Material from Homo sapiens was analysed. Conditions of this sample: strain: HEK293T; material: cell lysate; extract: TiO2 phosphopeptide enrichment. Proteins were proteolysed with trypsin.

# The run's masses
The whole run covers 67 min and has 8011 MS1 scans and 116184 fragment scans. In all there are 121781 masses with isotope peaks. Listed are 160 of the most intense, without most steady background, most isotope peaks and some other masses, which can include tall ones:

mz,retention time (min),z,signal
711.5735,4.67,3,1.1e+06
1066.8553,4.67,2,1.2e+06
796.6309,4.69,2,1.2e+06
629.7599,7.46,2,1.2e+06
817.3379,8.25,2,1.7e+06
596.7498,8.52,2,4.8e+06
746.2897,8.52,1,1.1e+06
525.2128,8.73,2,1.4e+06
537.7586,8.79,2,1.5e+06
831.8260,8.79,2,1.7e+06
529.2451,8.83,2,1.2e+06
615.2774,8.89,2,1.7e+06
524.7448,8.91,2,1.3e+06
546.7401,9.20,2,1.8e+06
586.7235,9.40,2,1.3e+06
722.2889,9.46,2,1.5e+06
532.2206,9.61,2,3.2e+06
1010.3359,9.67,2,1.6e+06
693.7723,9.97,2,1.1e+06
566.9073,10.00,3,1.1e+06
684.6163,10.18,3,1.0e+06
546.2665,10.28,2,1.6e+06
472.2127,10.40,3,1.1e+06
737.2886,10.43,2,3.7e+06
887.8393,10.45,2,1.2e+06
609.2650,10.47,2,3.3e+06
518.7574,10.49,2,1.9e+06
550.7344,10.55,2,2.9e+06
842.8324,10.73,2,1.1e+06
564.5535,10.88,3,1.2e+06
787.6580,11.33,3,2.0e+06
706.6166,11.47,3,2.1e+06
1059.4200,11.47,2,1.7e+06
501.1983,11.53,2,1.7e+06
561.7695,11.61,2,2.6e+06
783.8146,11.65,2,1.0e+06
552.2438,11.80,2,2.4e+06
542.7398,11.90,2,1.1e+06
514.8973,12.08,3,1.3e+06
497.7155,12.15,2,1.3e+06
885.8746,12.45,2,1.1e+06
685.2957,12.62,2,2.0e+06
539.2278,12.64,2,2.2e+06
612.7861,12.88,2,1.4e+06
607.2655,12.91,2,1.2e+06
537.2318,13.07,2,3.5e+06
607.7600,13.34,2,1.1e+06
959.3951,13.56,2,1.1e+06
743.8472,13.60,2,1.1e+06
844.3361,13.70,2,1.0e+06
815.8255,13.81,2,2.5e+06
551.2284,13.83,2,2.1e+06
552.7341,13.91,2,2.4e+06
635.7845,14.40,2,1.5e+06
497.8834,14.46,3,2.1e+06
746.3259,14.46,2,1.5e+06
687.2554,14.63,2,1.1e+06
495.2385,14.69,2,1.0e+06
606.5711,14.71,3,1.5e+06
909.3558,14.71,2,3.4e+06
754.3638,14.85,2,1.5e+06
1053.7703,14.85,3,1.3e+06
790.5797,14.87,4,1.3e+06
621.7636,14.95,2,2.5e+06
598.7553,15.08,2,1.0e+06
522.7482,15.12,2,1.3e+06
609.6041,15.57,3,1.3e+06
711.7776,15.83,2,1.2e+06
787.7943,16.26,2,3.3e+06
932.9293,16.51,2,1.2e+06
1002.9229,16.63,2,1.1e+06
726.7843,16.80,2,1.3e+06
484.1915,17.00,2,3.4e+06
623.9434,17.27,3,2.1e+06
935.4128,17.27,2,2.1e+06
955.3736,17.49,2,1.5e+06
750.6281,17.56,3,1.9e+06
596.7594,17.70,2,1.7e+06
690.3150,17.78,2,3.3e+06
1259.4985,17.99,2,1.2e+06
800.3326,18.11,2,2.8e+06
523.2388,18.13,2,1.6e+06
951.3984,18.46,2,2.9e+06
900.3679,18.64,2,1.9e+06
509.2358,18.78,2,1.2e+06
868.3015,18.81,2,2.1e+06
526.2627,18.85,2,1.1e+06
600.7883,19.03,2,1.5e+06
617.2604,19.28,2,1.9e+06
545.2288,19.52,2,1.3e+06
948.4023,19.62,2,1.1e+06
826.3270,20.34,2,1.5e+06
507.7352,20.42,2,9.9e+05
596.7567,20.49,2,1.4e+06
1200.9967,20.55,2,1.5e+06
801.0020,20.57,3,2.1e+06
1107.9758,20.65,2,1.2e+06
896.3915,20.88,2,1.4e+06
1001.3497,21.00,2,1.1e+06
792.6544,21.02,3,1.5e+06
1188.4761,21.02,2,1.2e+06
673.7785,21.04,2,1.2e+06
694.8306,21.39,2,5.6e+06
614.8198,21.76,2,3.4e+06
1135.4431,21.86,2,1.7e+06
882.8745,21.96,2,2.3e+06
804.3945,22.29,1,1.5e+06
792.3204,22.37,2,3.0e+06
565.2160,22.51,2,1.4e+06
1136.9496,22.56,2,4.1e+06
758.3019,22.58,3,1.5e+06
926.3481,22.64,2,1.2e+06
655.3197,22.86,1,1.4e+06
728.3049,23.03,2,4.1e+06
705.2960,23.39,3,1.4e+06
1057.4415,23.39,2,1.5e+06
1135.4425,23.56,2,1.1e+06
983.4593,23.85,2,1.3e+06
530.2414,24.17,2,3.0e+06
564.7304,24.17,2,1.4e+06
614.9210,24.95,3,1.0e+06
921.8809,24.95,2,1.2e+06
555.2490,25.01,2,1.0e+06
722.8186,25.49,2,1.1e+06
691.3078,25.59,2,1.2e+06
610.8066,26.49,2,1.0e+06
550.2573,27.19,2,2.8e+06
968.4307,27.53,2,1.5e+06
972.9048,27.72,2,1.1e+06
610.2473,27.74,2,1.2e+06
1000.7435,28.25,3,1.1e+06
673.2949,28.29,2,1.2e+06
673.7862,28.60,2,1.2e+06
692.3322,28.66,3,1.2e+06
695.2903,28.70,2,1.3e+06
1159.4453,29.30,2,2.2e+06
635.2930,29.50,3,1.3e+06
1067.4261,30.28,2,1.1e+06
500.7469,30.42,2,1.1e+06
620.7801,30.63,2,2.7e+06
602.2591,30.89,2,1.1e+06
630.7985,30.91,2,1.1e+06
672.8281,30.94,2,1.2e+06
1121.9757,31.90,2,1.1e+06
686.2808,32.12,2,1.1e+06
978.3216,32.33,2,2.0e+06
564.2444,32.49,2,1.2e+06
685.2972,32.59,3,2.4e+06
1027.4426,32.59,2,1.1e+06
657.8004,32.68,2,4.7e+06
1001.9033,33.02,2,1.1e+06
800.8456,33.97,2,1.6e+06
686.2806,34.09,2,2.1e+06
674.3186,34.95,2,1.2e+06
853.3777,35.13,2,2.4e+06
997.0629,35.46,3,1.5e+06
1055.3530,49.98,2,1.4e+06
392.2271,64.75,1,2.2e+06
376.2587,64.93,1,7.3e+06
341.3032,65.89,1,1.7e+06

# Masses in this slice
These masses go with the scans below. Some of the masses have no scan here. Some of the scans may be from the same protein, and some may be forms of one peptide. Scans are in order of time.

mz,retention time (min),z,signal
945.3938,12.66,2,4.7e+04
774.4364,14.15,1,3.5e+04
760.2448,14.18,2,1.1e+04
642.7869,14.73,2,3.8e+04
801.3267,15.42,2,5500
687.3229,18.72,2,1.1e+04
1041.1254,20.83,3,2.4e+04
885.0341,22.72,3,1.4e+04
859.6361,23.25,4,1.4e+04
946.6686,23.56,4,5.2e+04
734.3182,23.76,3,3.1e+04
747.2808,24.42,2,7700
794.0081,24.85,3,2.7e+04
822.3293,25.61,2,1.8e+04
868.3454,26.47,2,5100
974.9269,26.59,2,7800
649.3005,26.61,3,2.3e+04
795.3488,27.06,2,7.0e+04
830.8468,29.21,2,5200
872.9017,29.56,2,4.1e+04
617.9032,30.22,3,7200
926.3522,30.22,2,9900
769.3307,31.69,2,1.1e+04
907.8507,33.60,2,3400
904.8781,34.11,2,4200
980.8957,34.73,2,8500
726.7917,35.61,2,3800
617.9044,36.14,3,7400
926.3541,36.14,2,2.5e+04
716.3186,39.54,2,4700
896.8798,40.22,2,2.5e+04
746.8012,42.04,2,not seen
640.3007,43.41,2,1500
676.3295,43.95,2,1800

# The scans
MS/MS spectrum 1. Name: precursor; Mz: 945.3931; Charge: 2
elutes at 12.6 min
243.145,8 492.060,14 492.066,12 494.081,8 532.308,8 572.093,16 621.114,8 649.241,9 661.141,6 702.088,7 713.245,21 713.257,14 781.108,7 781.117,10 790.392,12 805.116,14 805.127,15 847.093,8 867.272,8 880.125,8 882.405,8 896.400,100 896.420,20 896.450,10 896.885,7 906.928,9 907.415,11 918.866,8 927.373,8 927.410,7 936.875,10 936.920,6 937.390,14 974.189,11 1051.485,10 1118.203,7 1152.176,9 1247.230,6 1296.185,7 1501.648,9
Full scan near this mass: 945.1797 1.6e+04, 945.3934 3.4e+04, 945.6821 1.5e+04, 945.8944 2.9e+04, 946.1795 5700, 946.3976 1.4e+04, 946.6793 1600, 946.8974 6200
What each peak is:
- y5+, 532.308
- y7+ +EE, 790.392
- b2+ +KN, 243.145
- b6+, 713.245
- parent-H3PO4++, 896.400
- parent-NH3++, 936.875
Candidate: KNSS[Phospho]TDQGSDEEGSLQK
Reliability: 0.35
Other contenders: KNS[Phospho]STDQGSDEEGSLQK [0.30]; KNSST[Phospho]DQGSDEEGSLQK [0.15]; KNSSTDQGS[Phospho]DEEGSLQK [0.05]
The peaks do not settle the modification site.

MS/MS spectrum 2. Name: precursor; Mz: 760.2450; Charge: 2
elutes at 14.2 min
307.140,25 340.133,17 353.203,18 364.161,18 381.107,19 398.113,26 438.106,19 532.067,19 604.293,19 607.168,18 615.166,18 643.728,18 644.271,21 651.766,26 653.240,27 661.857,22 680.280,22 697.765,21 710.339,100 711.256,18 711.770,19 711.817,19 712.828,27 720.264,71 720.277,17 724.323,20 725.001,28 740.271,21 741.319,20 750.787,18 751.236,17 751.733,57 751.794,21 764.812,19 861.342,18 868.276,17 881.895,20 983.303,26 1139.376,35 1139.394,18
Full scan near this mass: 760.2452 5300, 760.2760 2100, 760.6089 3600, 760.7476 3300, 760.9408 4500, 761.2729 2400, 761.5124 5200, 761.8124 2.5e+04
What each peak is:
- y2+ +C[Carbamidomethyl]K, 307.140
- y3+ +G, 364.161
- y5+ +C[Carbamidomethyl]E, 653.240
- y6+ +S, 740.271
- y7+ +Y[Phospho], 983.303
- y9+ +GV, 1139.394
- b9++, 607.168
- parent-H3PO4++, 711.256
- parent-H2O++, 751.236
- parent-NH3++, 751.733
Candidate: HY[Phospho]GVY[Phospho]SC[Carbamidomethyl]EGC[Carbamidomethyl]K
Reliability: 0.98

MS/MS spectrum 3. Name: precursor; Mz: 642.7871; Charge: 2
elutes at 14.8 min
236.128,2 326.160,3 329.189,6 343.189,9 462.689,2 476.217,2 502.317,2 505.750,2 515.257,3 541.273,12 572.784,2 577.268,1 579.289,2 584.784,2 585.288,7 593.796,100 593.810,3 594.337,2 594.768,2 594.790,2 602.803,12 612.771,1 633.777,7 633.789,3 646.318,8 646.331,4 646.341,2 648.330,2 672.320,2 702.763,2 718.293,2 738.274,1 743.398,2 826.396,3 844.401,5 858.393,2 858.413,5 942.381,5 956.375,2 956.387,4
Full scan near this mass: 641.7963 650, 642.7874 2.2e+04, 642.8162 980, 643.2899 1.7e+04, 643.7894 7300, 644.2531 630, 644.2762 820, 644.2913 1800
What each peak is:
- y3+ +GPR, 329.189
- y5+ +PD, 541.273
- y8+ +PHS[Phospho], 942.381
- b2+ +WR, 343.189
- b7+, 956.375
- y8-H3PO4+, 844.401
- y8-H2O++, 462.689
- b2-NH3+, 326.160
- b5-H3PO4+, 646.318
- b7-H3PO4+, 858.393
- parent-H3PO4++, 593.796
- parent-H2O++, 633.777
Candidate: WRPHS[Phospho]PDGPR
Reliability: 0.90

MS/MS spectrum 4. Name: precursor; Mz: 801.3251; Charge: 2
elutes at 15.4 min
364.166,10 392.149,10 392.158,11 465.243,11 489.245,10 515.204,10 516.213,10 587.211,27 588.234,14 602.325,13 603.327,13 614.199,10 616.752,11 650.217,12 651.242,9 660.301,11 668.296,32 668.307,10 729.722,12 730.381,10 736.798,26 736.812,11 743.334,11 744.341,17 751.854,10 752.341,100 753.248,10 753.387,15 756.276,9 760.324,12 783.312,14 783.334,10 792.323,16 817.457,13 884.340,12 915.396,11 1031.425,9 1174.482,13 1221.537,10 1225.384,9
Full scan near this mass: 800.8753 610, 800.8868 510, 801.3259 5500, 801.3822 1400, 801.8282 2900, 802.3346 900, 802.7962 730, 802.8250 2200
What each peak is:
- y5+, 587.211
- y8+ +SQL, 915.396
- y11+ +SGD, 1174.482
- y15++, 736.798
- b6+, 515.204
- y5-H3PO4+, 489.245
- y6-H3PO4+, 602.325
- y7-H3PO4+, 730.381
- y13-NH3++, 651.242
- b9-H2O+, 756.276
- b10-H2O+, 884.340
- parent-H3PO4++, 752.341
- parent-H2O++, 792.323
Candidate: EGPSGSGDSQLSAS[Phospho]SR
Reliability: 0.30
Other contenders: EGPSGSGDSQLSASS[Phospho]R [0.30]; EGPSGSGDSQLS[Phospho]ASSR [0.25]
The peaks do not settle the modification site.

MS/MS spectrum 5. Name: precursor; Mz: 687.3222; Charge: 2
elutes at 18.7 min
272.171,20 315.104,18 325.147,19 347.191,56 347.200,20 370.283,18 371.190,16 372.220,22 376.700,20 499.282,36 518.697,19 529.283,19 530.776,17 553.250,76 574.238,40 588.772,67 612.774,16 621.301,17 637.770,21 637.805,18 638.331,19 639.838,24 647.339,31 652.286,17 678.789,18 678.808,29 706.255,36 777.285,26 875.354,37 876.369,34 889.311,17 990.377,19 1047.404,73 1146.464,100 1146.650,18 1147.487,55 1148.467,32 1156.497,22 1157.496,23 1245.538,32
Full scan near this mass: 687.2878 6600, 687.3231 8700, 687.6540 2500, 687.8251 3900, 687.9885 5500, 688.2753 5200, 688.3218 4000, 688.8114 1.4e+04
What each peak is:
- y3+ +EAK, 347.191
- y7+, 875.354
- y8+ +D, 990.377
- y9+ +G, 1047.404
- y10+ +V, 1146.464
- y11+ +V, 1245.538
- b5+, 499.282
- b10+, 1156.497
- parent-H3PO4++, 638.331
- parent-NH3++, 678.808
- internal-VVGD, 371.190
- b10+ iso1, 1157.496
Candidate: KVVGDVAY[Phospho]DEAK
Reliability: 0.99

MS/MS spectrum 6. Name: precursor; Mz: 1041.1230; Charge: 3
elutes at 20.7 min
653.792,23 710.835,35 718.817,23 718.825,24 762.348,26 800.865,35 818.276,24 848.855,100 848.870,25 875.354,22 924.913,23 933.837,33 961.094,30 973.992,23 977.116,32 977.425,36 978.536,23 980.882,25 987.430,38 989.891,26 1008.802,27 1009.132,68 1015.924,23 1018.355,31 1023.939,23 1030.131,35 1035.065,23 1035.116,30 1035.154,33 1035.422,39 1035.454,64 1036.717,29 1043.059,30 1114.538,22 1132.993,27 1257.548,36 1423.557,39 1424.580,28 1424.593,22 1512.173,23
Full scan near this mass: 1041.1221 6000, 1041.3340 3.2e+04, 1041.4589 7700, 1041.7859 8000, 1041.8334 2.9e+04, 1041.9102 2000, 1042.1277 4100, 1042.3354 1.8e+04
What each peak is:
- y13++, 718.817
- y14++ +S, 762.348
- b22++, 1132.993
- y16-H2O++, 875.354
- parent-H2O+++, 1035.116
- parent-NH3+++, 1035.454
Candidate: EDPQARPLEGSSSEDSPPEGQAPPSHS[Phospho]PR
Reliability: 0.45
Other contenders: EDPQARPLEGSSSEDSPPEGQAPPS[Phospho]HSPR [0.10]
The peaks do not settle the modification site.

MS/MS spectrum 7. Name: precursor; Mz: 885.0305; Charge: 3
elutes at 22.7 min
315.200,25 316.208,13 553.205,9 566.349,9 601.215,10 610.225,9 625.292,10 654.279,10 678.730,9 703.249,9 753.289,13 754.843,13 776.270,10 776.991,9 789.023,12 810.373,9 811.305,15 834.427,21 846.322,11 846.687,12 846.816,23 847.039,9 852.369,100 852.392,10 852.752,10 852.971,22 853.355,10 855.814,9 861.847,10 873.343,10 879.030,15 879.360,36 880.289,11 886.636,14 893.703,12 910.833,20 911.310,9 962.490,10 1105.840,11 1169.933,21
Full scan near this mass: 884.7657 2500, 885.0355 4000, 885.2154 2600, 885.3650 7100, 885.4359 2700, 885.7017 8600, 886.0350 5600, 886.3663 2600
What each peak is:
- y3+ +PAK, 315.200
- y12++, 625.292
- b12++, 753.289
- b14++ +DA, 846.322
- b15++ +E, 910.833
- b20++, 1169.933
- b9-NH3++, 601.215
- b15-H3PO4++, 861.847
- parent-H3PO4+++, 852.369
- parent-H2O+++, 879.030
- parent-NH3+++, 879.360
Candidate: RRAS[Phospho]WAS[Phospho]ENGETDAEGTQMTPAK
Reliability: 0.25
Other contenders: RRASWAS[Phospho]ENGET[Phospho]DAEGTQMTPAK [0.15]; RRAS[Phospho]WASENGET[Phospho]DAEGTQMTPAK [0.15]
The peaks do not settle the modification site.

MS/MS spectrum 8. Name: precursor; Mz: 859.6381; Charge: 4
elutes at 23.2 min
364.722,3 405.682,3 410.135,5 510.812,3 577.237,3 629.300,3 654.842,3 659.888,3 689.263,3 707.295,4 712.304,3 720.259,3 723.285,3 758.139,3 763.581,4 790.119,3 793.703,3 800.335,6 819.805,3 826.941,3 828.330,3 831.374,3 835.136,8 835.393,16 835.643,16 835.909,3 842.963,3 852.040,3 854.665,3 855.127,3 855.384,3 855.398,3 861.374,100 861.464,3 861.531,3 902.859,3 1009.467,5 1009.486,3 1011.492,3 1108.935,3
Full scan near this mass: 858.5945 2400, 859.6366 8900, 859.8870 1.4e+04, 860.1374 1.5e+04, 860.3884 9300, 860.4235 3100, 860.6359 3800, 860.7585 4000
What each peak is: none
Candidate: no peptide assigned

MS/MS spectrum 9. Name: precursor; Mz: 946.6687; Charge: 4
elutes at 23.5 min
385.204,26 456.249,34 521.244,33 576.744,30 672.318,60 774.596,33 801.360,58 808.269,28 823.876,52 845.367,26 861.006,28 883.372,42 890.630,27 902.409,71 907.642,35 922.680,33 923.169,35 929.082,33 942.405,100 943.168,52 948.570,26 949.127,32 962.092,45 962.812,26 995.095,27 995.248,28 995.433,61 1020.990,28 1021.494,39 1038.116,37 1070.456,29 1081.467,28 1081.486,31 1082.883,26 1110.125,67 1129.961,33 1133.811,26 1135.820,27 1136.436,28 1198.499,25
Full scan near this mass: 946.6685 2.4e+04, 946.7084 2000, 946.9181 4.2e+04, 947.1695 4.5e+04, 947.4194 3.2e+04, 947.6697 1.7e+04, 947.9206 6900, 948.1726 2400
What each peak is:
- y25+++, 929.082
- y27+++ +TP, 995.095
- y28+++ +E, 1038.116
- y30+++ +SE, 1110.125
- y31+++ +A, 1133.811
- y33++++ +VE, 907.642
- b4+, 385.204
- b5+ +A, 456.249
- b7+ +SE, 672.318
- b8+ +E, 801.360
- b9+ +T, 902.409
- b21-H2O++, 1020.990
- parent-NH3++++, 942.405
- y27+++ iso1, 995.433
- b21-H2O++ iso1, 1021.494
Candidate: VGVEASEETPQTSSSSARPGTPSDHQSQEAS[Phospho]QFER
Reliability: 0.10
Other contenders: VGVEASEETPQTSSSSARPGT[Phospho]PSDHQSQEASQFER [0.10]; VGVEASEETPQTS[Phospho]SSSARPGTPSDHQSQEASQFER [0.10]; VGVEASEETPQTSS[Phospho]SSARPGTPSDHQSQEASQFER [0.10]
The peaks do not settle the modification site.

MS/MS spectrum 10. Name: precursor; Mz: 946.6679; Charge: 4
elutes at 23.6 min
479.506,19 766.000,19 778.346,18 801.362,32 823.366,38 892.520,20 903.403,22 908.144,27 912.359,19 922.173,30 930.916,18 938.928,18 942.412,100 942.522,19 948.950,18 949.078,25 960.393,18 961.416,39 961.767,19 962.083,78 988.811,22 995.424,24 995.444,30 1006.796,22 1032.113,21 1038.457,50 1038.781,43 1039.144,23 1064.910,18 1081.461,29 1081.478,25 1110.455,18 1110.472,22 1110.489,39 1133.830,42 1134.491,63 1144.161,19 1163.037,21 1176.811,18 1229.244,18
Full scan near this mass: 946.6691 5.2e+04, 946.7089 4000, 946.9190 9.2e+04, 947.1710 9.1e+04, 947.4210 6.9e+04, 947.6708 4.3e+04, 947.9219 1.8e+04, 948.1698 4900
What each peak is:
- y9+, 1081.478
- y14++, 823.366
- y31+++, 1133.830
- y32+++ +E, 1176.811
- b8+, 801.362
- b18++, 942.412
- parent-H3PO4++++, 922.173
Candidate: VGVEASEET[Phospho]PQTSSSSARPGTPSDHQSQEASQFER
Reliability: 0.15
Other contenders: VGVEASEETPQTSSSSARPGT[Phospho]PSDHQSQEASQFER [0.05]; VGVEASEETPQTS[Phospho]SSSARPGTPSDHQSQEASQFER [0.05]; VGVEASEETPQTSS[Phospho]SSARPGTPSDHQSQEASQFER [0.05]
The peaks do not settle the modification site.

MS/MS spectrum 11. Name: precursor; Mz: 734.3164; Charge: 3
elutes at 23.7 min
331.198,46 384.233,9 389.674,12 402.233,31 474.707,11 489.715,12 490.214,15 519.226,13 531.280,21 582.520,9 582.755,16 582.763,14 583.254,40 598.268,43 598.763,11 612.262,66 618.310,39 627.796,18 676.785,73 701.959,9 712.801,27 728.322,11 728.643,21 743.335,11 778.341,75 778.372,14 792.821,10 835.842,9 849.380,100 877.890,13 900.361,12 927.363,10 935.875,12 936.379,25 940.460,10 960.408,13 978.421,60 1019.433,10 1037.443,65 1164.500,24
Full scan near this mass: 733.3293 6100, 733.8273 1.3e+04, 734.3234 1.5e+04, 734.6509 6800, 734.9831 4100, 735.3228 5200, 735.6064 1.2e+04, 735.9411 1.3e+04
What each peak is:
- y3+ +PSK, 331.198
- y4+ +A, 402.233
- y5+ +E, 531.280
- y6+ +S, 618.310
- y7+ +C[Carbamidomethyl], 778.341
- y7++, 389.674
- y8+ +A, 849.380
- y9+ +E, 978.421
- y9++, 489.715
- y10+ +W, 1164.500
- y10++, 582.755
- b4+, 384.233
- b11+, 1037.443
- b11++, 519.226
- b12++ +W, 612.262
- b13++ +E, 676.785
- b16++ +AC[Carbamidomethyl]S, 835.842
- b17++ +E, 900.361
- b18++ +A, 935.875
- y9-H2O+, 960.408
- b11-H2O+, 1019.433
- b13-H3PO4++, 627.796
- b15-H3PO4++, 743.335
- b18-NH3++, 927.363
- parent-NH3+++, 728.643
- b18++ iso1, 936.379
Candidate: AGVRPS[Phospho]SSGSAWEAC[Carbamidomethyl]SEAPSK
Reliability: 0.30
Other contenders: AGVRPSS[Phospho]SGSAWEAC[Carbamidomethyl]SEAPSK [0.25]; AGVRPSSS[Phospho]GSAWEAC[Carbamidomethyl]SEAPSK [0.25]
The peaks do not settle the modification site.

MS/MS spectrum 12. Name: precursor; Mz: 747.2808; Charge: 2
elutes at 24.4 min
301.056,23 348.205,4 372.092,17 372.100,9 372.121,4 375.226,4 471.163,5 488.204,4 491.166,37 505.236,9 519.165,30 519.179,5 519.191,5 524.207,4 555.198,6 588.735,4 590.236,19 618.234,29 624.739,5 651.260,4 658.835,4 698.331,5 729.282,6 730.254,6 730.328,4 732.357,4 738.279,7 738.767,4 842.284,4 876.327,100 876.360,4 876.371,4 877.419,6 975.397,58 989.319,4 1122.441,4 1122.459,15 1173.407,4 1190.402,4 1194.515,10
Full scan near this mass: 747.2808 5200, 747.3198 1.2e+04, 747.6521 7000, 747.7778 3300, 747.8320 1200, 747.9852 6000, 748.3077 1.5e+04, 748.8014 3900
What each peak is:
- y4+, 505.236
- y6+ +QY[Phospho], 876.327
- y7+ +V, 975.397
- y7++, 488.204
- y8+ +F, 1122.459
- b2+ +GY[Phospho], 301.056
- b3+ +A, 372.092
- b4+ +F, 519.165
- b5+ +V, 618.234
- b7+ +QY[Phospho], 989.319
- b9+ +SN, 1190.402
- y5-H2O+, 730.254
- y9-NH3++, 588.735
- a5+, 590.236
- parent-H2O++, 738.279
- parent-NH3++, 738.767
- internal-VQY[Phospho], 471.163
Candidate: GY[Phospho]AFVQY[Phospho]SNER
Reliability: 0.99

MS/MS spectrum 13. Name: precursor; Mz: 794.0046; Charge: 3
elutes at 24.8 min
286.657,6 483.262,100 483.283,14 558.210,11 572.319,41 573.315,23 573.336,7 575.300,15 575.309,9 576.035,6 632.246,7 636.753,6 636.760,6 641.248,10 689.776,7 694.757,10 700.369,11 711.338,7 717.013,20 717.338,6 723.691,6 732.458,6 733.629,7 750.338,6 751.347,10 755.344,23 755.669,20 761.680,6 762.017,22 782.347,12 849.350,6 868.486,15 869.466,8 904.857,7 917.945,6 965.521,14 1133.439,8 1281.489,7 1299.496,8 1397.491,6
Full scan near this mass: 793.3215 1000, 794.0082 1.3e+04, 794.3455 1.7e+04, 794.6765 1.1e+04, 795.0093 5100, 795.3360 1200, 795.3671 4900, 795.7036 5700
What each peak is:
- y6+, 572.319
- y6++, 286.657
- y7+ +Q, 700.369
- y10+ +PPA, 965.521
- y10++, 483.262
- y12++ +PS, 575.300
- b16++, 904.857
- b7-H3PO4+, 782.347
- b10-H3PO4+, 1133.439
- b12-H2O+, 1397.491
Candidate: EHYPVSS[Phospho]PSS[Phospho]PSPPAQPGGVSR
Reliability: 0.25
Other contenders: EHYPVSS[Phospho]PS[Phospho]SPSPPAQPGGVSR [0.10]; EHYPVS[Phospho]SPSS[Phospho]PSPPAQPGGVSR [0.10]
The peaks do not settle the modification site.

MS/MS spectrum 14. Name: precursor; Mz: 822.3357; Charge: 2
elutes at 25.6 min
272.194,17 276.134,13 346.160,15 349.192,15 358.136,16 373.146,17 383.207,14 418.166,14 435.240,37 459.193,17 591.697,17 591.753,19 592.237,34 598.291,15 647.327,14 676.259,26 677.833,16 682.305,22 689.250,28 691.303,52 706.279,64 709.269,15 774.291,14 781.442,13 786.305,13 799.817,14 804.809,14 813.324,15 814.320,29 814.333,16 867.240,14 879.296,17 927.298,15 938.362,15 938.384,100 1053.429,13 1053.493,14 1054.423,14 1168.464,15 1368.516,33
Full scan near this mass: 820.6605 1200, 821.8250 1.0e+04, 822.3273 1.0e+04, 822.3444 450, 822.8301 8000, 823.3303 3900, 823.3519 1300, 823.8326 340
What each peak is:
- y3+ +YPR, 435.240
- y4+ +Y, 598.291
- y6+ +PY[Phospho], 938.384
- y10+, 1368.516
- b2+ +FQ, 276.134
- b5+ +NSD, 592.237
- b6+ +N, 706.279
- y10-NH3++, 676.259
- b3-NH3+, 373.146
- b4-H2O+, 459.193
- b6-NH3+, 689.250
- b7-NH3+, 786.305
- parent-H2O++, 813.324
Candidate: FQNSDNPY[Phospho]YYPR
Reliability: 0.70
Other contenders: FQNSDNPYY[Phospho]YPR [0.15]
The peaks do not settle the modification site.

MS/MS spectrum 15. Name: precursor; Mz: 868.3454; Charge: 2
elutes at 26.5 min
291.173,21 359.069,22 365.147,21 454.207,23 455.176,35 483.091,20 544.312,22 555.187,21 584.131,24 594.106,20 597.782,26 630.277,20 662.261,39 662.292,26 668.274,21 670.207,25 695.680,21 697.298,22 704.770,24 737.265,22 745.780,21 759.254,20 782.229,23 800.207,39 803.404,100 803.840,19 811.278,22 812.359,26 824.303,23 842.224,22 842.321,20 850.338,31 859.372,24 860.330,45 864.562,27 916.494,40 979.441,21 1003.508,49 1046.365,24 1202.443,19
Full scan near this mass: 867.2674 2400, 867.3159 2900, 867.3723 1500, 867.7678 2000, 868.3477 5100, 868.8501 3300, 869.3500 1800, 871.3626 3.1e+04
What each peak is:
- y6+, 662.261
- b5+, 759.254
- y10-H2O+, 1202.443
Candidate: C[Carbamidomethyl]QNIY[Phospho]LTTGYAGS[Phospho]K
Reliability: 0.30
Other contenders: C[Carbamidomethyl]QNIY[Phospho]LTTGY[Phospho]AGSK [0.20]
The peaks do not settle the modification site.

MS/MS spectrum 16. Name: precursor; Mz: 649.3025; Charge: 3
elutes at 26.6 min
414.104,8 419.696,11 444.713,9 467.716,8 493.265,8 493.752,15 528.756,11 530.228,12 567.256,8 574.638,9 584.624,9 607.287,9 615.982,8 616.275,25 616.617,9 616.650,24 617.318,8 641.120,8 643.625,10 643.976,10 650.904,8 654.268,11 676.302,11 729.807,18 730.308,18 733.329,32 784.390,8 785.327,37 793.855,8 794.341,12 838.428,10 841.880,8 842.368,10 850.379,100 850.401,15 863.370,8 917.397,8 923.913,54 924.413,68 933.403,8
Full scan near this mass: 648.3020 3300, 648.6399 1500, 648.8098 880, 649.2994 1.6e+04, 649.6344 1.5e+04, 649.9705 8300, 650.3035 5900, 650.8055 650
What each peak is:
- y5+, 676.302
- y6+ +G, 733.329
- y8+ +AE, 933.403
- y12++, 729.807
- y14++ +LQ, 850.379
- y14+++, 567.256
- y15++ +F, 923.913
- y15+++, 616.275
- b10++, 607.287
- y13-NH3++, 785.327
- parent-NH3+++, 643.625
- y12++ iso1, 730.308
- y15++ iso1, 924.413
Candidate: VFLQDHC[Carbamidomethyl]LAEGY[Phospho]GTKK
Reliability: 0.90

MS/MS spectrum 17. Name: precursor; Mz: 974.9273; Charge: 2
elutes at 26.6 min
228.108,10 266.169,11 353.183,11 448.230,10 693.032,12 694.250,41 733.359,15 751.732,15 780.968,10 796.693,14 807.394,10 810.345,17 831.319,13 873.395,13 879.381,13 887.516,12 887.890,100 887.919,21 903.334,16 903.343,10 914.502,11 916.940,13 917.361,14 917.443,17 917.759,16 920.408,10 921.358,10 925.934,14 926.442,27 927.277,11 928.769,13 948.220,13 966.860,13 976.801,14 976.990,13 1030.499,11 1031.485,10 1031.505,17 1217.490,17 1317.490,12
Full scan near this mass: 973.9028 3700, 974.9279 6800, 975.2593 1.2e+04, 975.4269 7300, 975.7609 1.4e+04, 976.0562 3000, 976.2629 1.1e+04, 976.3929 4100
What each peak is:
- y3+ +SWR, 448.230
- y6+ +PTS, 733.359
- y9+ +PEA, 1030.499
- y16++, 887.890
- b7+, 694.250
- y16-NH3++, 879.381
- parent-H3PO4++, 925.934
- internal-SPPA, 353.183
- parent-H3PO4++ iso1, 926.442
Candidate: SSPPASS[Phospho]PQPEAPTSSWR
Reliability: 0.70
Other contenders: SSPPAS[Phospho]SPQPEAPTSSWR [0.20]
The peaks do not settle the modification site.

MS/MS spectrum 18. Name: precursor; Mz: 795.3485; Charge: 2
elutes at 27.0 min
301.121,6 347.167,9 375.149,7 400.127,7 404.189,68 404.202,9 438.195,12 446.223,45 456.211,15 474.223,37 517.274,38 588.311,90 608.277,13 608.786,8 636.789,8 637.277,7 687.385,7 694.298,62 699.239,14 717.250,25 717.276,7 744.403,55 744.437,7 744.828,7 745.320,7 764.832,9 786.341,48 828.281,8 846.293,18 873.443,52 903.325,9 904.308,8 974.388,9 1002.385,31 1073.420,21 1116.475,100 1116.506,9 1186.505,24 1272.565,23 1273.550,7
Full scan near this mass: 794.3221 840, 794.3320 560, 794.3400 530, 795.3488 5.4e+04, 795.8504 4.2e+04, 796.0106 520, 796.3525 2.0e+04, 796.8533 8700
What each peak is:
- y3+ +GDR, 347.167
- y4+ +G, 404.189
- y5+ +I, 517.274
- y6+ +A, 588.311
- y7+ +V, 687.385
- y8+ +G, 744.403
- y9+ +E, 873.443
- y10+ +Y[Phospho], 1116.475
- y11++ +V, 608.277
- y12+ +G, 1272.565
- y12++, 636.789
- y13++ +D, 694.298
- y14++ +T, 744.828
- b4+, 375.149
- b5+ +V, 474.223
- b6+ +Y[Phospho], 717.250
- b7+ +E, 846.293
- b9+ +GV, 1002.385
- b10+ +A, 1073.420
- b11+ +I, 1186.505
- b5-H2O+, 456.211
- b6-H2O+, 699.239
- b7-H2O+, 828.281
- a5+, 446.223
- a9+, 974.388
- parent-H2O++, 786.341
- internal-GVY[Phospho], 400.127
Candidate: TTDGVY[Phospho]EGVAIGGDR
Reliability: 0.99

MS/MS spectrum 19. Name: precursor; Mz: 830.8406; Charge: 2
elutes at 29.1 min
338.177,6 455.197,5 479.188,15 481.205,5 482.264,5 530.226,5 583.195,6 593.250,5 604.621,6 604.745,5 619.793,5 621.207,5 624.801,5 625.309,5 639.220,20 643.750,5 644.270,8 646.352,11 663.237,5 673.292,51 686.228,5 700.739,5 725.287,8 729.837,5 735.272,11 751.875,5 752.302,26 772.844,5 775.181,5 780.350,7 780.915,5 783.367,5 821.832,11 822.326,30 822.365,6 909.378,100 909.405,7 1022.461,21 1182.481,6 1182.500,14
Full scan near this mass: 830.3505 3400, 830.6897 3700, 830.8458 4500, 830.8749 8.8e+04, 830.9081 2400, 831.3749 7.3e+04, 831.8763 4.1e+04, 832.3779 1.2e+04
What each peak is:
- y4+, 482.264
- y5+ +Y[Phospho], 725.287
- y7+ +PS, 909.378
- y7++, 455.197
- y8+ +L, 1022.461
- y9+ +C[Carbamidomethyl], 1182.481
- y10++ +Y, 673.292
- b4+, 479.188
- b5+ +C[Carbamidomethyl], 639.220
- b6+ +L, 752.302
- b5-H2O+, 621.207
- b6-NH3+, 735.272
- parent-H2O++, 821.832
- parent-NH3++, 822.326
Candidate: NSNYC[Carbamidomethyl]LPSY[Phospho]TAYK
Reliability: 0.75
Other contenders: NSNYC[Carbamidomethyl]LPSYTAY[Phospho]K [0.20]
The peaks do not settle the modification site.

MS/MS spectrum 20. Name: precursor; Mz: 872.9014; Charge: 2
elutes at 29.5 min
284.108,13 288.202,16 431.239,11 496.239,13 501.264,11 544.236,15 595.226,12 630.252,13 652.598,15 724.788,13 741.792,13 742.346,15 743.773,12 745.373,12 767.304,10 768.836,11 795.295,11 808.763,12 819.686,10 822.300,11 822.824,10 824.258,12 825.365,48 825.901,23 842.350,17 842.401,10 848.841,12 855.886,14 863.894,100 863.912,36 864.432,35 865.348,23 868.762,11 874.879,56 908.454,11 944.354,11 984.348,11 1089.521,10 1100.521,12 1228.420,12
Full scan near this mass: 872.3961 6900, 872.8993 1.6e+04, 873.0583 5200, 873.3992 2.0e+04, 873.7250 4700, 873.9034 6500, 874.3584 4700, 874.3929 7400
What each peak is:
- y2+ +LR, 288.202
- b4+, 544.236
- parent-H2O++, 863.894
Candidate: WEDIFNQHEEELR
Reliability: 0.60

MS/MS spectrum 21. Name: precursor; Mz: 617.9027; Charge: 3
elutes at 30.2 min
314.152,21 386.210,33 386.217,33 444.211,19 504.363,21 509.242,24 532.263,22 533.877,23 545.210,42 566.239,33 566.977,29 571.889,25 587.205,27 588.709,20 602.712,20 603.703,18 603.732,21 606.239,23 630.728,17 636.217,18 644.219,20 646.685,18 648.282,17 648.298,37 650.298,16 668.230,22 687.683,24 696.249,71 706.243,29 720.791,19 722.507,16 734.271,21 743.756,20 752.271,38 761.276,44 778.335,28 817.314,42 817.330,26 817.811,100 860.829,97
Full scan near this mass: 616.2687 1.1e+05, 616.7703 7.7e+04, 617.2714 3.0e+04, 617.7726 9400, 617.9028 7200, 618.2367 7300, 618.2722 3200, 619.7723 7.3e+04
What each peak is:
- y3+ +PNR, 386.217
- y5+ +MM, 648.298
- y9++, 696.249
- y11++ +IE, 817.314
- y11+++, 545.210
- y12++ +S, 860.829
- b8++, 602.712
- b9++ +M, 668.230
- y10-NH3++, 752.271
- b3-H2O+, 314.152
Candidate: MSIEY[Phospho]KY[Phospho]EMMPNR
Reliability: 0.99

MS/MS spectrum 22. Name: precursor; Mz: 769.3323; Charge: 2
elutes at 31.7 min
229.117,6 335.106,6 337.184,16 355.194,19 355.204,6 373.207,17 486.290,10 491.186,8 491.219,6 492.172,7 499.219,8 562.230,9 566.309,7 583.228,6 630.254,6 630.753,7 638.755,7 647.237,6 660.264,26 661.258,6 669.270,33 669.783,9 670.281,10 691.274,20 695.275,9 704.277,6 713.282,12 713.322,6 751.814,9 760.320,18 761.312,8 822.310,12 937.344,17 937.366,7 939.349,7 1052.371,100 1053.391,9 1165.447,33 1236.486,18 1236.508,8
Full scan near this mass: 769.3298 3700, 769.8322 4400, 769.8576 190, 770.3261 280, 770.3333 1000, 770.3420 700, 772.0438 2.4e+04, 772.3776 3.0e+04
What each peak is:
- y3+ +Y[Phospho]TK, 491.186
- y4+ +A, 562.230
- y5+ +E, 691.274
- y6+ +M, 822.310
- y7+ +D, 937.344
- y8+ +D, 1052.371
- y9+ +I, 1165.447
- y9++, 583.228
- y10+ +A, 1236.486
- y11++ +T, 669.270
- b4+, 373.207
- b5+ +I, 486.290
- y11-H2O++, 660.264
- y12-NH3++, 704.277
- b4-H2O+, 355.194
- parent-H2O++, 760.320
- internal-ID, 229.117
Candidate: ISTAIDDMEAY[Phospho]TK
Reliability: 0.99

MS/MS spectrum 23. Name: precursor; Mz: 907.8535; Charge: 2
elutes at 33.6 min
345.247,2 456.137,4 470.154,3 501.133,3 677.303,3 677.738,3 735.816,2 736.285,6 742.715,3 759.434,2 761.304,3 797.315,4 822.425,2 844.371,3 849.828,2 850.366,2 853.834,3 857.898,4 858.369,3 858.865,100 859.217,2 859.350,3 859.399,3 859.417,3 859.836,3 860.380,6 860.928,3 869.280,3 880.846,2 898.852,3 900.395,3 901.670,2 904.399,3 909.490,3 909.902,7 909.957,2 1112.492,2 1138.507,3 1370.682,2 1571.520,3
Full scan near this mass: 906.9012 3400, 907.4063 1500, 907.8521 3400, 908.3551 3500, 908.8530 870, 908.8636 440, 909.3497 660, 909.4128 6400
What each peak is:
- y3+ +VVK, 345.247
- b4-H3PO4+, 470.154
- b13-H3PO4++, 736.285
- parent-H3PO4++, 858.865
- parent-H2O++, 898.852
Candidate: [Acetyl]-S[Phospho]DQDHSMDEMTAVVK
Reliability: 0.40
Other contenders: [Acetyl]-SDQDHS[Phospho]MDEMTAVVK [0.15]; [Acetyl]-SDQDHSMDEMT[Phospho]AVVK [0.05]
The peaks do not settle the modification site.

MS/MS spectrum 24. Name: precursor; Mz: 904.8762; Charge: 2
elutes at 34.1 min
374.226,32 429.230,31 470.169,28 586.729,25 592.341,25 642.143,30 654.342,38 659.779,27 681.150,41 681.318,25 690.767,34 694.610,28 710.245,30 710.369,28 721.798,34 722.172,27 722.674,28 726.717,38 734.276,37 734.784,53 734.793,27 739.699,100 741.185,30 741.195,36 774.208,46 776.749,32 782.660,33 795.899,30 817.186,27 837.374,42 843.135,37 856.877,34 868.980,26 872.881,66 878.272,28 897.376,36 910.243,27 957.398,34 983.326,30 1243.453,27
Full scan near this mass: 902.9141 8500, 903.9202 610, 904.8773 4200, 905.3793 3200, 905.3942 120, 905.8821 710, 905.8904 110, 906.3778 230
What each peak is:
- y9+, 1243.453
- y10++ +H, 690.767
- y11++ +S, 734.276
- b4+, 429.230
- b6+ +HD, 681.318
- b8+ +EM[Oxidation], 957.398
- y11++ iso1, 734.784
Candidate: DLISHDEM[Oxidation]FS[Phospho]DIYK
Reliability: 0.75
Other contenders: DLISHDEM[Oxidation]FSDIY[Phospho]K [0.15]
The peaks do not settle the modification site.

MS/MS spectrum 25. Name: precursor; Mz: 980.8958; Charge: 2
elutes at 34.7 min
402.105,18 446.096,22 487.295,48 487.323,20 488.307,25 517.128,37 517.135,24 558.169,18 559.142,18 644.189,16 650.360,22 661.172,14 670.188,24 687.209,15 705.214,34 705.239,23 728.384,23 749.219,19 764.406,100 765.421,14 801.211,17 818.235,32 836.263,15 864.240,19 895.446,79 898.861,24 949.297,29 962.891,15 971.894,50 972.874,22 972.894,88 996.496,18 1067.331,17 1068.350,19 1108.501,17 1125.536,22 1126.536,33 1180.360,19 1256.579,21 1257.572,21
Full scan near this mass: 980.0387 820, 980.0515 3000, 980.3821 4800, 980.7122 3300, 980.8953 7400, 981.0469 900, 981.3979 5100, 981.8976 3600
What each peak is:
- y4+, 487.295
- y5+ +Y, 650.360
- y6+ +N, 764.406
- y7+ +M, 895.446
- y8+ +T, 996.496
- y9+ +E, 1125.536
- y10+ +M, 1256.579
- b3+ +SAY[Phospho], 402.105
- b4+ +D, 517.135
- b6+ +ST, 705.214
- y9-NH3+, 1108.501
- b6-H2O+, 687.209
- parent-H2O++, 971.894
- internal-Y[Phospho]DS, 446.096
- y10+ iso1, 1257.572
Candidate: SAY[Phospho]DSTMETMNYAQIR
Reliability: 0.98

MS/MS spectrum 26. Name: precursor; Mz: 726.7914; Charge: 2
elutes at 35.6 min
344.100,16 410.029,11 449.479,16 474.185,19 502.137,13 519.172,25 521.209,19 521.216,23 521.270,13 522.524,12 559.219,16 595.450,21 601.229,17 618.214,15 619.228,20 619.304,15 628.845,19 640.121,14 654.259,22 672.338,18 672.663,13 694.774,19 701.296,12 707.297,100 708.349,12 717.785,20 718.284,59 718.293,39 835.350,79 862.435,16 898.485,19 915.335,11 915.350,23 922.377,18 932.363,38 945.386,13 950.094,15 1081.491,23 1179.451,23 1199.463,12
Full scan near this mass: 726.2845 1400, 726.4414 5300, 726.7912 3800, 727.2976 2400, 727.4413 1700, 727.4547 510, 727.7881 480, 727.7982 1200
What each peak is:
- y4+, 521.216
- y5+ +W, 707.297
- y6+ +Q, 835.350
- y8+ +FV, 1081.491
- b3+ +QY[Phospho]F, 519.172
- b6+ +VQW, 932.363
- y9-NH3++, 654.259
- b3-NH3+, 502.137
- b6-NH3+, 915.350
- a2+, 344.100
- parent-H2O++, 717.785
- parent-NH3++, 718.284
Candidate: QY[Phospho]FVQWC[Carbamidomethyl]ADR
Reliability: 0.99

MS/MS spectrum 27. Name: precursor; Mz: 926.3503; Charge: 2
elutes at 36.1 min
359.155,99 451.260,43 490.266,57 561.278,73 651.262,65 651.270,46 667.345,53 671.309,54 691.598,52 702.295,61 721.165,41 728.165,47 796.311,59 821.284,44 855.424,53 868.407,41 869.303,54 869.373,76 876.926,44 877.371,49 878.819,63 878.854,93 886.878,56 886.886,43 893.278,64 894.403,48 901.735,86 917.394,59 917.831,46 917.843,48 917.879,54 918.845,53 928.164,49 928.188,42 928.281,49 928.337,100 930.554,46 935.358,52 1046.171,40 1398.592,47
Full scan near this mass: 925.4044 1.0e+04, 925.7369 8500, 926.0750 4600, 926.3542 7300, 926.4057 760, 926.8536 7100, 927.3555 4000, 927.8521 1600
What each peak is:
- y3+ +YLR, 451.260
- y5+ +SE, 667.345
- b3+ +KDD, 359.155
- b5+ +YE, 651.262
- parent-H3PO4++, 877.371
- parent-NH3++, 917.843
Candidate: KDDYEY[Phospho]C[Carbamidomethyl]MSEYLR
Reliability: 0.85

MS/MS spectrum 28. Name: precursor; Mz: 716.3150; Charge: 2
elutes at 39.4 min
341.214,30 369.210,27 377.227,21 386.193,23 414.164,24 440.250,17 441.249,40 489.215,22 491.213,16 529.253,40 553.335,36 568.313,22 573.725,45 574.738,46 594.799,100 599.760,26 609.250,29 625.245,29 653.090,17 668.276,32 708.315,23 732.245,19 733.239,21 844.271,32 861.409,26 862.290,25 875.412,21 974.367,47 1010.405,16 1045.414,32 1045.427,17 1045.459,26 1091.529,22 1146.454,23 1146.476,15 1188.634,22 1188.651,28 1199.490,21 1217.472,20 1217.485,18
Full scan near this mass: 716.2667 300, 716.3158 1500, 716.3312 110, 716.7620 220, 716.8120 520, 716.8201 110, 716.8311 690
What each peak is:
- y3+ +VY[Phospho]K, 489.215
- y4+ +Y[Phospho], 732.245
- y6+ +LE, 974.367
- y7+ +A, 1045.414
- y8+ +T, 1146.454
- y8++, 573.725
- y9+ +A, 1217.485
- y9++, 609.250
- y5-NH3+, 844.271
- y9-H2O+, 1199.490
- b4-H2O+, 369.210
- b5-H2O+, 440.250
- b6-H2O+, 553.335
Candidate: TIATALEY[Phospho]VY[Phospho]K
Reliability: 0.99

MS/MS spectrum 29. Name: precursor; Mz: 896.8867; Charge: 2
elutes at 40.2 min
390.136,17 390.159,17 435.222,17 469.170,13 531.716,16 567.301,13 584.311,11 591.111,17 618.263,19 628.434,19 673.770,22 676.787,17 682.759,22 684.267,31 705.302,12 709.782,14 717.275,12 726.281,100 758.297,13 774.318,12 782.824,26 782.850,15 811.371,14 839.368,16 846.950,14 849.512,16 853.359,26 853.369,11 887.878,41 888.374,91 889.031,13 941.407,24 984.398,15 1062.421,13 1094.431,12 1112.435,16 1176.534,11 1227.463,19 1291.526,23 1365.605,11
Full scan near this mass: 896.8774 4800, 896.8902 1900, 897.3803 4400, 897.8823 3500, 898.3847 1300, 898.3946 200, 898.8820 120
What each peak is:
- y2+ +Y[Phospho]K, 390.136
- y4+ +DI, 618.263
- y8+, 1112.435
- y9+ +D, 1227.463
- y10++ +H, 682.759
- y11++ +S, 726.281
- y12++ +I, 782.824
- y13++ +L, 839.368
- b8+, 941.407
- y8-H2O+, 1094.431
- y10-H2O++, 673.770
- y11-H2O++, 717.275
- y12-NH3++, 774.318
- parent-H2O++, 887.878
- parent-NH3++, 888.374
- internal-SHDE, 469.170
Candidate: DLISHDEMFSDIY[Phospho]K
Reliability: 0.85

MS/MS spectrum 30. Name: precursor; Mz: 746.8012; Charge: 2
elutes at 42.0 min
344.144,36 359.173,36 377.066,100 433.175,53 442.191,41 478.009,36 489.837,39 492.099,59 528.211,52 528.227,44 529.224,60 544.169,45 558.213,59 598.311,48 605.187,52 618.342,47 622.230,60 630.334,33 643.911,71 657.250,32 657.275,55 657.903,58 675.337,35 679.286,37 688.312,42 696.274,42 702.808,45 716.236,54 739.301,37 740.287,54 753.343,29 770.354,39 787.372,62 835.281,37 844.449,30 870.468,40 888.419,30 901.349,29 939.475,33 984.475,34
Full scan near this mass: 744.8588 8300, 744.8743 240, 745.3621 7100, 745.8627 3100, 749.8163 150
What each peak is:
- y3+ +DDY[Phospho], 492.099
- y4+ +L, 605.187
- y6+ +ET, 835.281
- b3+ +LNM, 359.173
- b7+, 787.372
- b8+ +T, 888.419
- b5-NH3+, 528.211
- b7-NH3+, 770.354
- b9-NH3+, 984.475
- internal-LDD, 344.144
Candidate: LNMGEIETLDDY[Phospho]
Reliability: 0.90

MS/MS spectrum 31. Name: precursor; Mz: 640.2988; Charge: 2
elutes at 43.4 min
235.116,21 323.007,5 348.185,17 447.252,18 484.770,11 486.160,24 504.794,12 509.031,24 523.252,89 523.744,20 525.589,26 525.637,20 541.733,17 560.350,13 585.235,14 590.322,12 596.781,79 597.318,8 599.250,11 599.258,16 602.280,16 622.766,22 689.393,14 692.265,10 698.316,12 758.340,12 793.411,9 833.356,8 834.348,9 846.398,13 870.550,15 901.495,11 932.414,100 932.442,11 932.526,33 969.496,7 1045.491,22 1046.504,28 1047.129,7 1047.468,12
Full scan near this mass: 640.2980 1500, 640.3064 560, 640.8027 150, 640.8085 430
What each peak is:
- y4+, 447.252
- y5+ +I, 560.350
- y6+ +E, 689.393
- y8+ +LY[Phospho], 1045.491
- y8++, 523.252
- y9++ +F, 596.781
- b3+ +SFL, 348.185
- b6+ +Y[Phospho]EI, 833.356
- b7+ +V, 932.414
- internal-LY[Phospho]E, 486.160
- internal-LY[Phospho]EI, 599.250
Candidate: SFLY[Phospho]EIVSNK
Reliability: 0.90

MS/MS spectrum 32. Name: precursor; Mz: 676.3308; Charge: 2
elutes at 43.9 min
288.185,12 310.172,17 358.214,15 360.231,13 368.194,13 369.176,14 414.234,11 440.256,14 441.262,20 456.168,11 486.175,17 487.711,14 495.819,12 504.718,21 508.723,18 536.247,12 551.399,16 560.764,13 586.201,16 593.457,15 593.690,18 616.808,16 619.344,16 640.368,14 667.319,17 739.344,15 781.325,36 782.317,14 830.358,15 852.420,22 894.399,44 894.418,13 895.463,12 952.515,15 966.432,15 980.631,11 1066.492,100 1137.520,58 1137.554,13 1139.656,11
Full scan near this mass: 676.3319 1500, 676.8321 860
Compared with scan 28, this peptide measures about 79.97 Da lighter. Shifted by that mass: that scan's y6+ to 894.399, y8+ to 1066.492, y9+ to 1137.520.
What each peak is:
- y2+ +YK, 310.172
- y5+ +EY[Phospho]V, 781.325
- y6+ +L, 894.399
- y8+ +TA, 1066.492
- y9+ +A, 1137.520
- y10-H2O++, 616.808
- b5-H2O+, 440.256
- parent-H2O++, 667.319
Candidate: TIATALEY[Phospho]VYK
Reliability: 0.80
Other contenders: TIATALEYVY[Phospho]K [0.20]
The peaks do not settle the modification site.

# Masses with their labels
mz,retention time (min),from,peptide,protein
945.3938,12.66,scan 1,KNSS[Phospho]TDQGSDEEGSLQK (site uncertain),GTF3C1
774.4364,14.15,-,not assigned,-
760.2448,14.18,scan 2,HY[Phospho]GVY[Phospho]SC[Carbamidomethyl]EGC[Carbamidomethyl]K,RXRB (or a close relative)
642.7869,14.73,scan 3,WRPHS[Phospho]PDGPR,GIGYF2
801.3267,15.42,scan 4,EGPSGSGDSQLSAS[Phospho]SR (site uncertain),GTF3C1
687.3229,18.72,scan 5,KVVGDVAY[Phospho]DEAK,MTHFD1
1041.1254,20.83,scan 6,EDPQARPLEGSSSEDSPPEGQAPPSHS[Phospho]PR (only a guess),"GTF3C1, if the peptide is right"
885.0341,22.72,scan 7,RRAS[Phospho]WAS[Phospho]ENGETDAEGTQMTPAK (only a guess),"GTF3C1, if the peptide is right"
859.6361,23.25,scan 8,not assigned,-
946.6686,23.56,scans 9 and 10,VGVEASEET[Phospho]PQTSSSSARPGTPSDHQSQEASQFER (only a guess),"GIGYF2, if the peptide is right"
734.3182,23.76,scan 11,AGVRPS[Phospho]SSGSAWEAC[Carbamidomethyl]SEAPSK (site uncertain),GTF3C1
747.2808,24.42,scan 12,GY[Phospho]AFVQY[Phospho]SNER,RALY
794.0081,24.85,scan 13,EHYPVSS[Phospho]PSS[Phospho]PSPPAQPGGVSR (only a guess),"ANKRD17, if the peptide is right"
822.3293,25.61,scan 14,FQNSDNPY[Phospho]YYPR (site uncertain),SMG6
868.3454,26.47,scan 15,C[Carbamidomethyl]QNIY[Phospho]LTTGYAGS[Phospho]K (only a guess),"NKRF, if the peptide is right"
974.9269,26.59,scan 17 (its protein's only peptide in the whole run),SSPPASS[Phospho]PQPEAPTSSWR (site uncertain),GRK6 (rests on one peptide)
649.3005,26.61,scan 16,VFLQDHC[Carbamidomethyl]LAEGY[Phospho]GTKK,NKRF
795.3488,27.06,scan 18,TTDGVY[Phospho]EGVAIGGDR,ACLY
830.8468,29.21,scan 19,NSNYC[Carbamidomethyl]LPSY[Phospho]TAYK (site uncertain),USP15
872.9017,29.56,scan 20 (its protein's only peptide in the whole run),WEDIFNQHEEELR (uncertain),"NRK, if the peptide is right (rests on one peptide)"
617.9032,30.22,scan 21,MSIEY[Phospho]KY[Phospho]EMMPNR,NKRF
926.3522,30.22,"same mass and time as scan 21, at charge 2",MSIEY[Phospho]KY[Phospho]EMMPNR,NKRF
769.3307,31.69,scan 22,ISTAIDDMEAY[Phospho]TK,SAMHD1
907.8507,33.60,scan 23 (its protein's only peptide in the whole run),[Acetyl]-S[Phospho]DQDHSMDEMTAVVK (only a guess),"SP1, if the peptide is right (rests on one peptide)"
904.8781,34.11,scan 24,DLISHDEM[Oxidation]FS[Phospho]DIYK (site uncertain),TPT1
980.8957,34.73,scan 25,SAY[Phospho]DSTMETMNYAQIR,ACLY
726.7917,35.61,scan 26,QY[Phospho]FVQWC[Carbamidomethyl]ADR,SAMHD1
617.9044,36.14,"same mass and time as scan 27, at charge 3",KDDYEY[Phospho]C[Carbamidomethyl]MSEYLR,RABGGTB
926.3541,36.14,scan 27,KDDYEY[Phospho]C[Carbamidomethyl]MSEYLR,RABGGTB
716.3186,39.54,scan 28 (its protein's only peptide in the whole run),TIATALEY[Phospho]VY[Phospho]K,BLOC1S1 (rests on one peptide)
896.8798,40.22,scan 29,DLISHDEMFSDIY[Phospho]K,TPT1
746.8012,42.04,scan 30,LNMGEIETLDDY[Phospho],GIGYF2
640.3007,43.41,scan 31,SFLY[Phospho]EIVSNK,SAMHD1
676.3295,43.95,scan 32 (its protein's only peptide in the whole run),TIATALEY[Phospho]VYK (site uncertain),BLOC1S1 (rests on one peptide)

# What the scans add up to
- Scans 1, 4 and 11: 3 peptides of General transcription factor 3C polypeptide 1 (GTF3C1, Q12789). These scans cover residues 743-758, 839-859 and 1060-1076 of its 2109 residues. Scans 6 and 7 may belong here too.
- Scans 3 and 30: 2 peptides of GRB10-interacting GYF protein 2 (GIGYF2, Q6Y7W6). These scans cover residues 232-241 and 1288-1299 of its 1299 residues. Scans 9 and 10 may belong here too.
- Scans 16 and 21: 2 peptides of NF-kappa-B-repressing factor (NKRF, O15226). These scans cover residues 362-374 and 380-395 of its 690 residues. Scan 15 may belong here too.
- Scans 18 and 25: 2 peptides of ATP-citrate synthase (ACLY, P53396). These scans cover residues 577-592 and 677-691 of its 1101 residues.
- Scans 22, 26 and 31: 3 peptides of Deoxynucleoside triphosphate triphosphohydrolase SAMHD1 (SAMHD1, Q9Y3Z3). These scans cover residues 295-304, 409-421 and 567-576 of its 626 residues.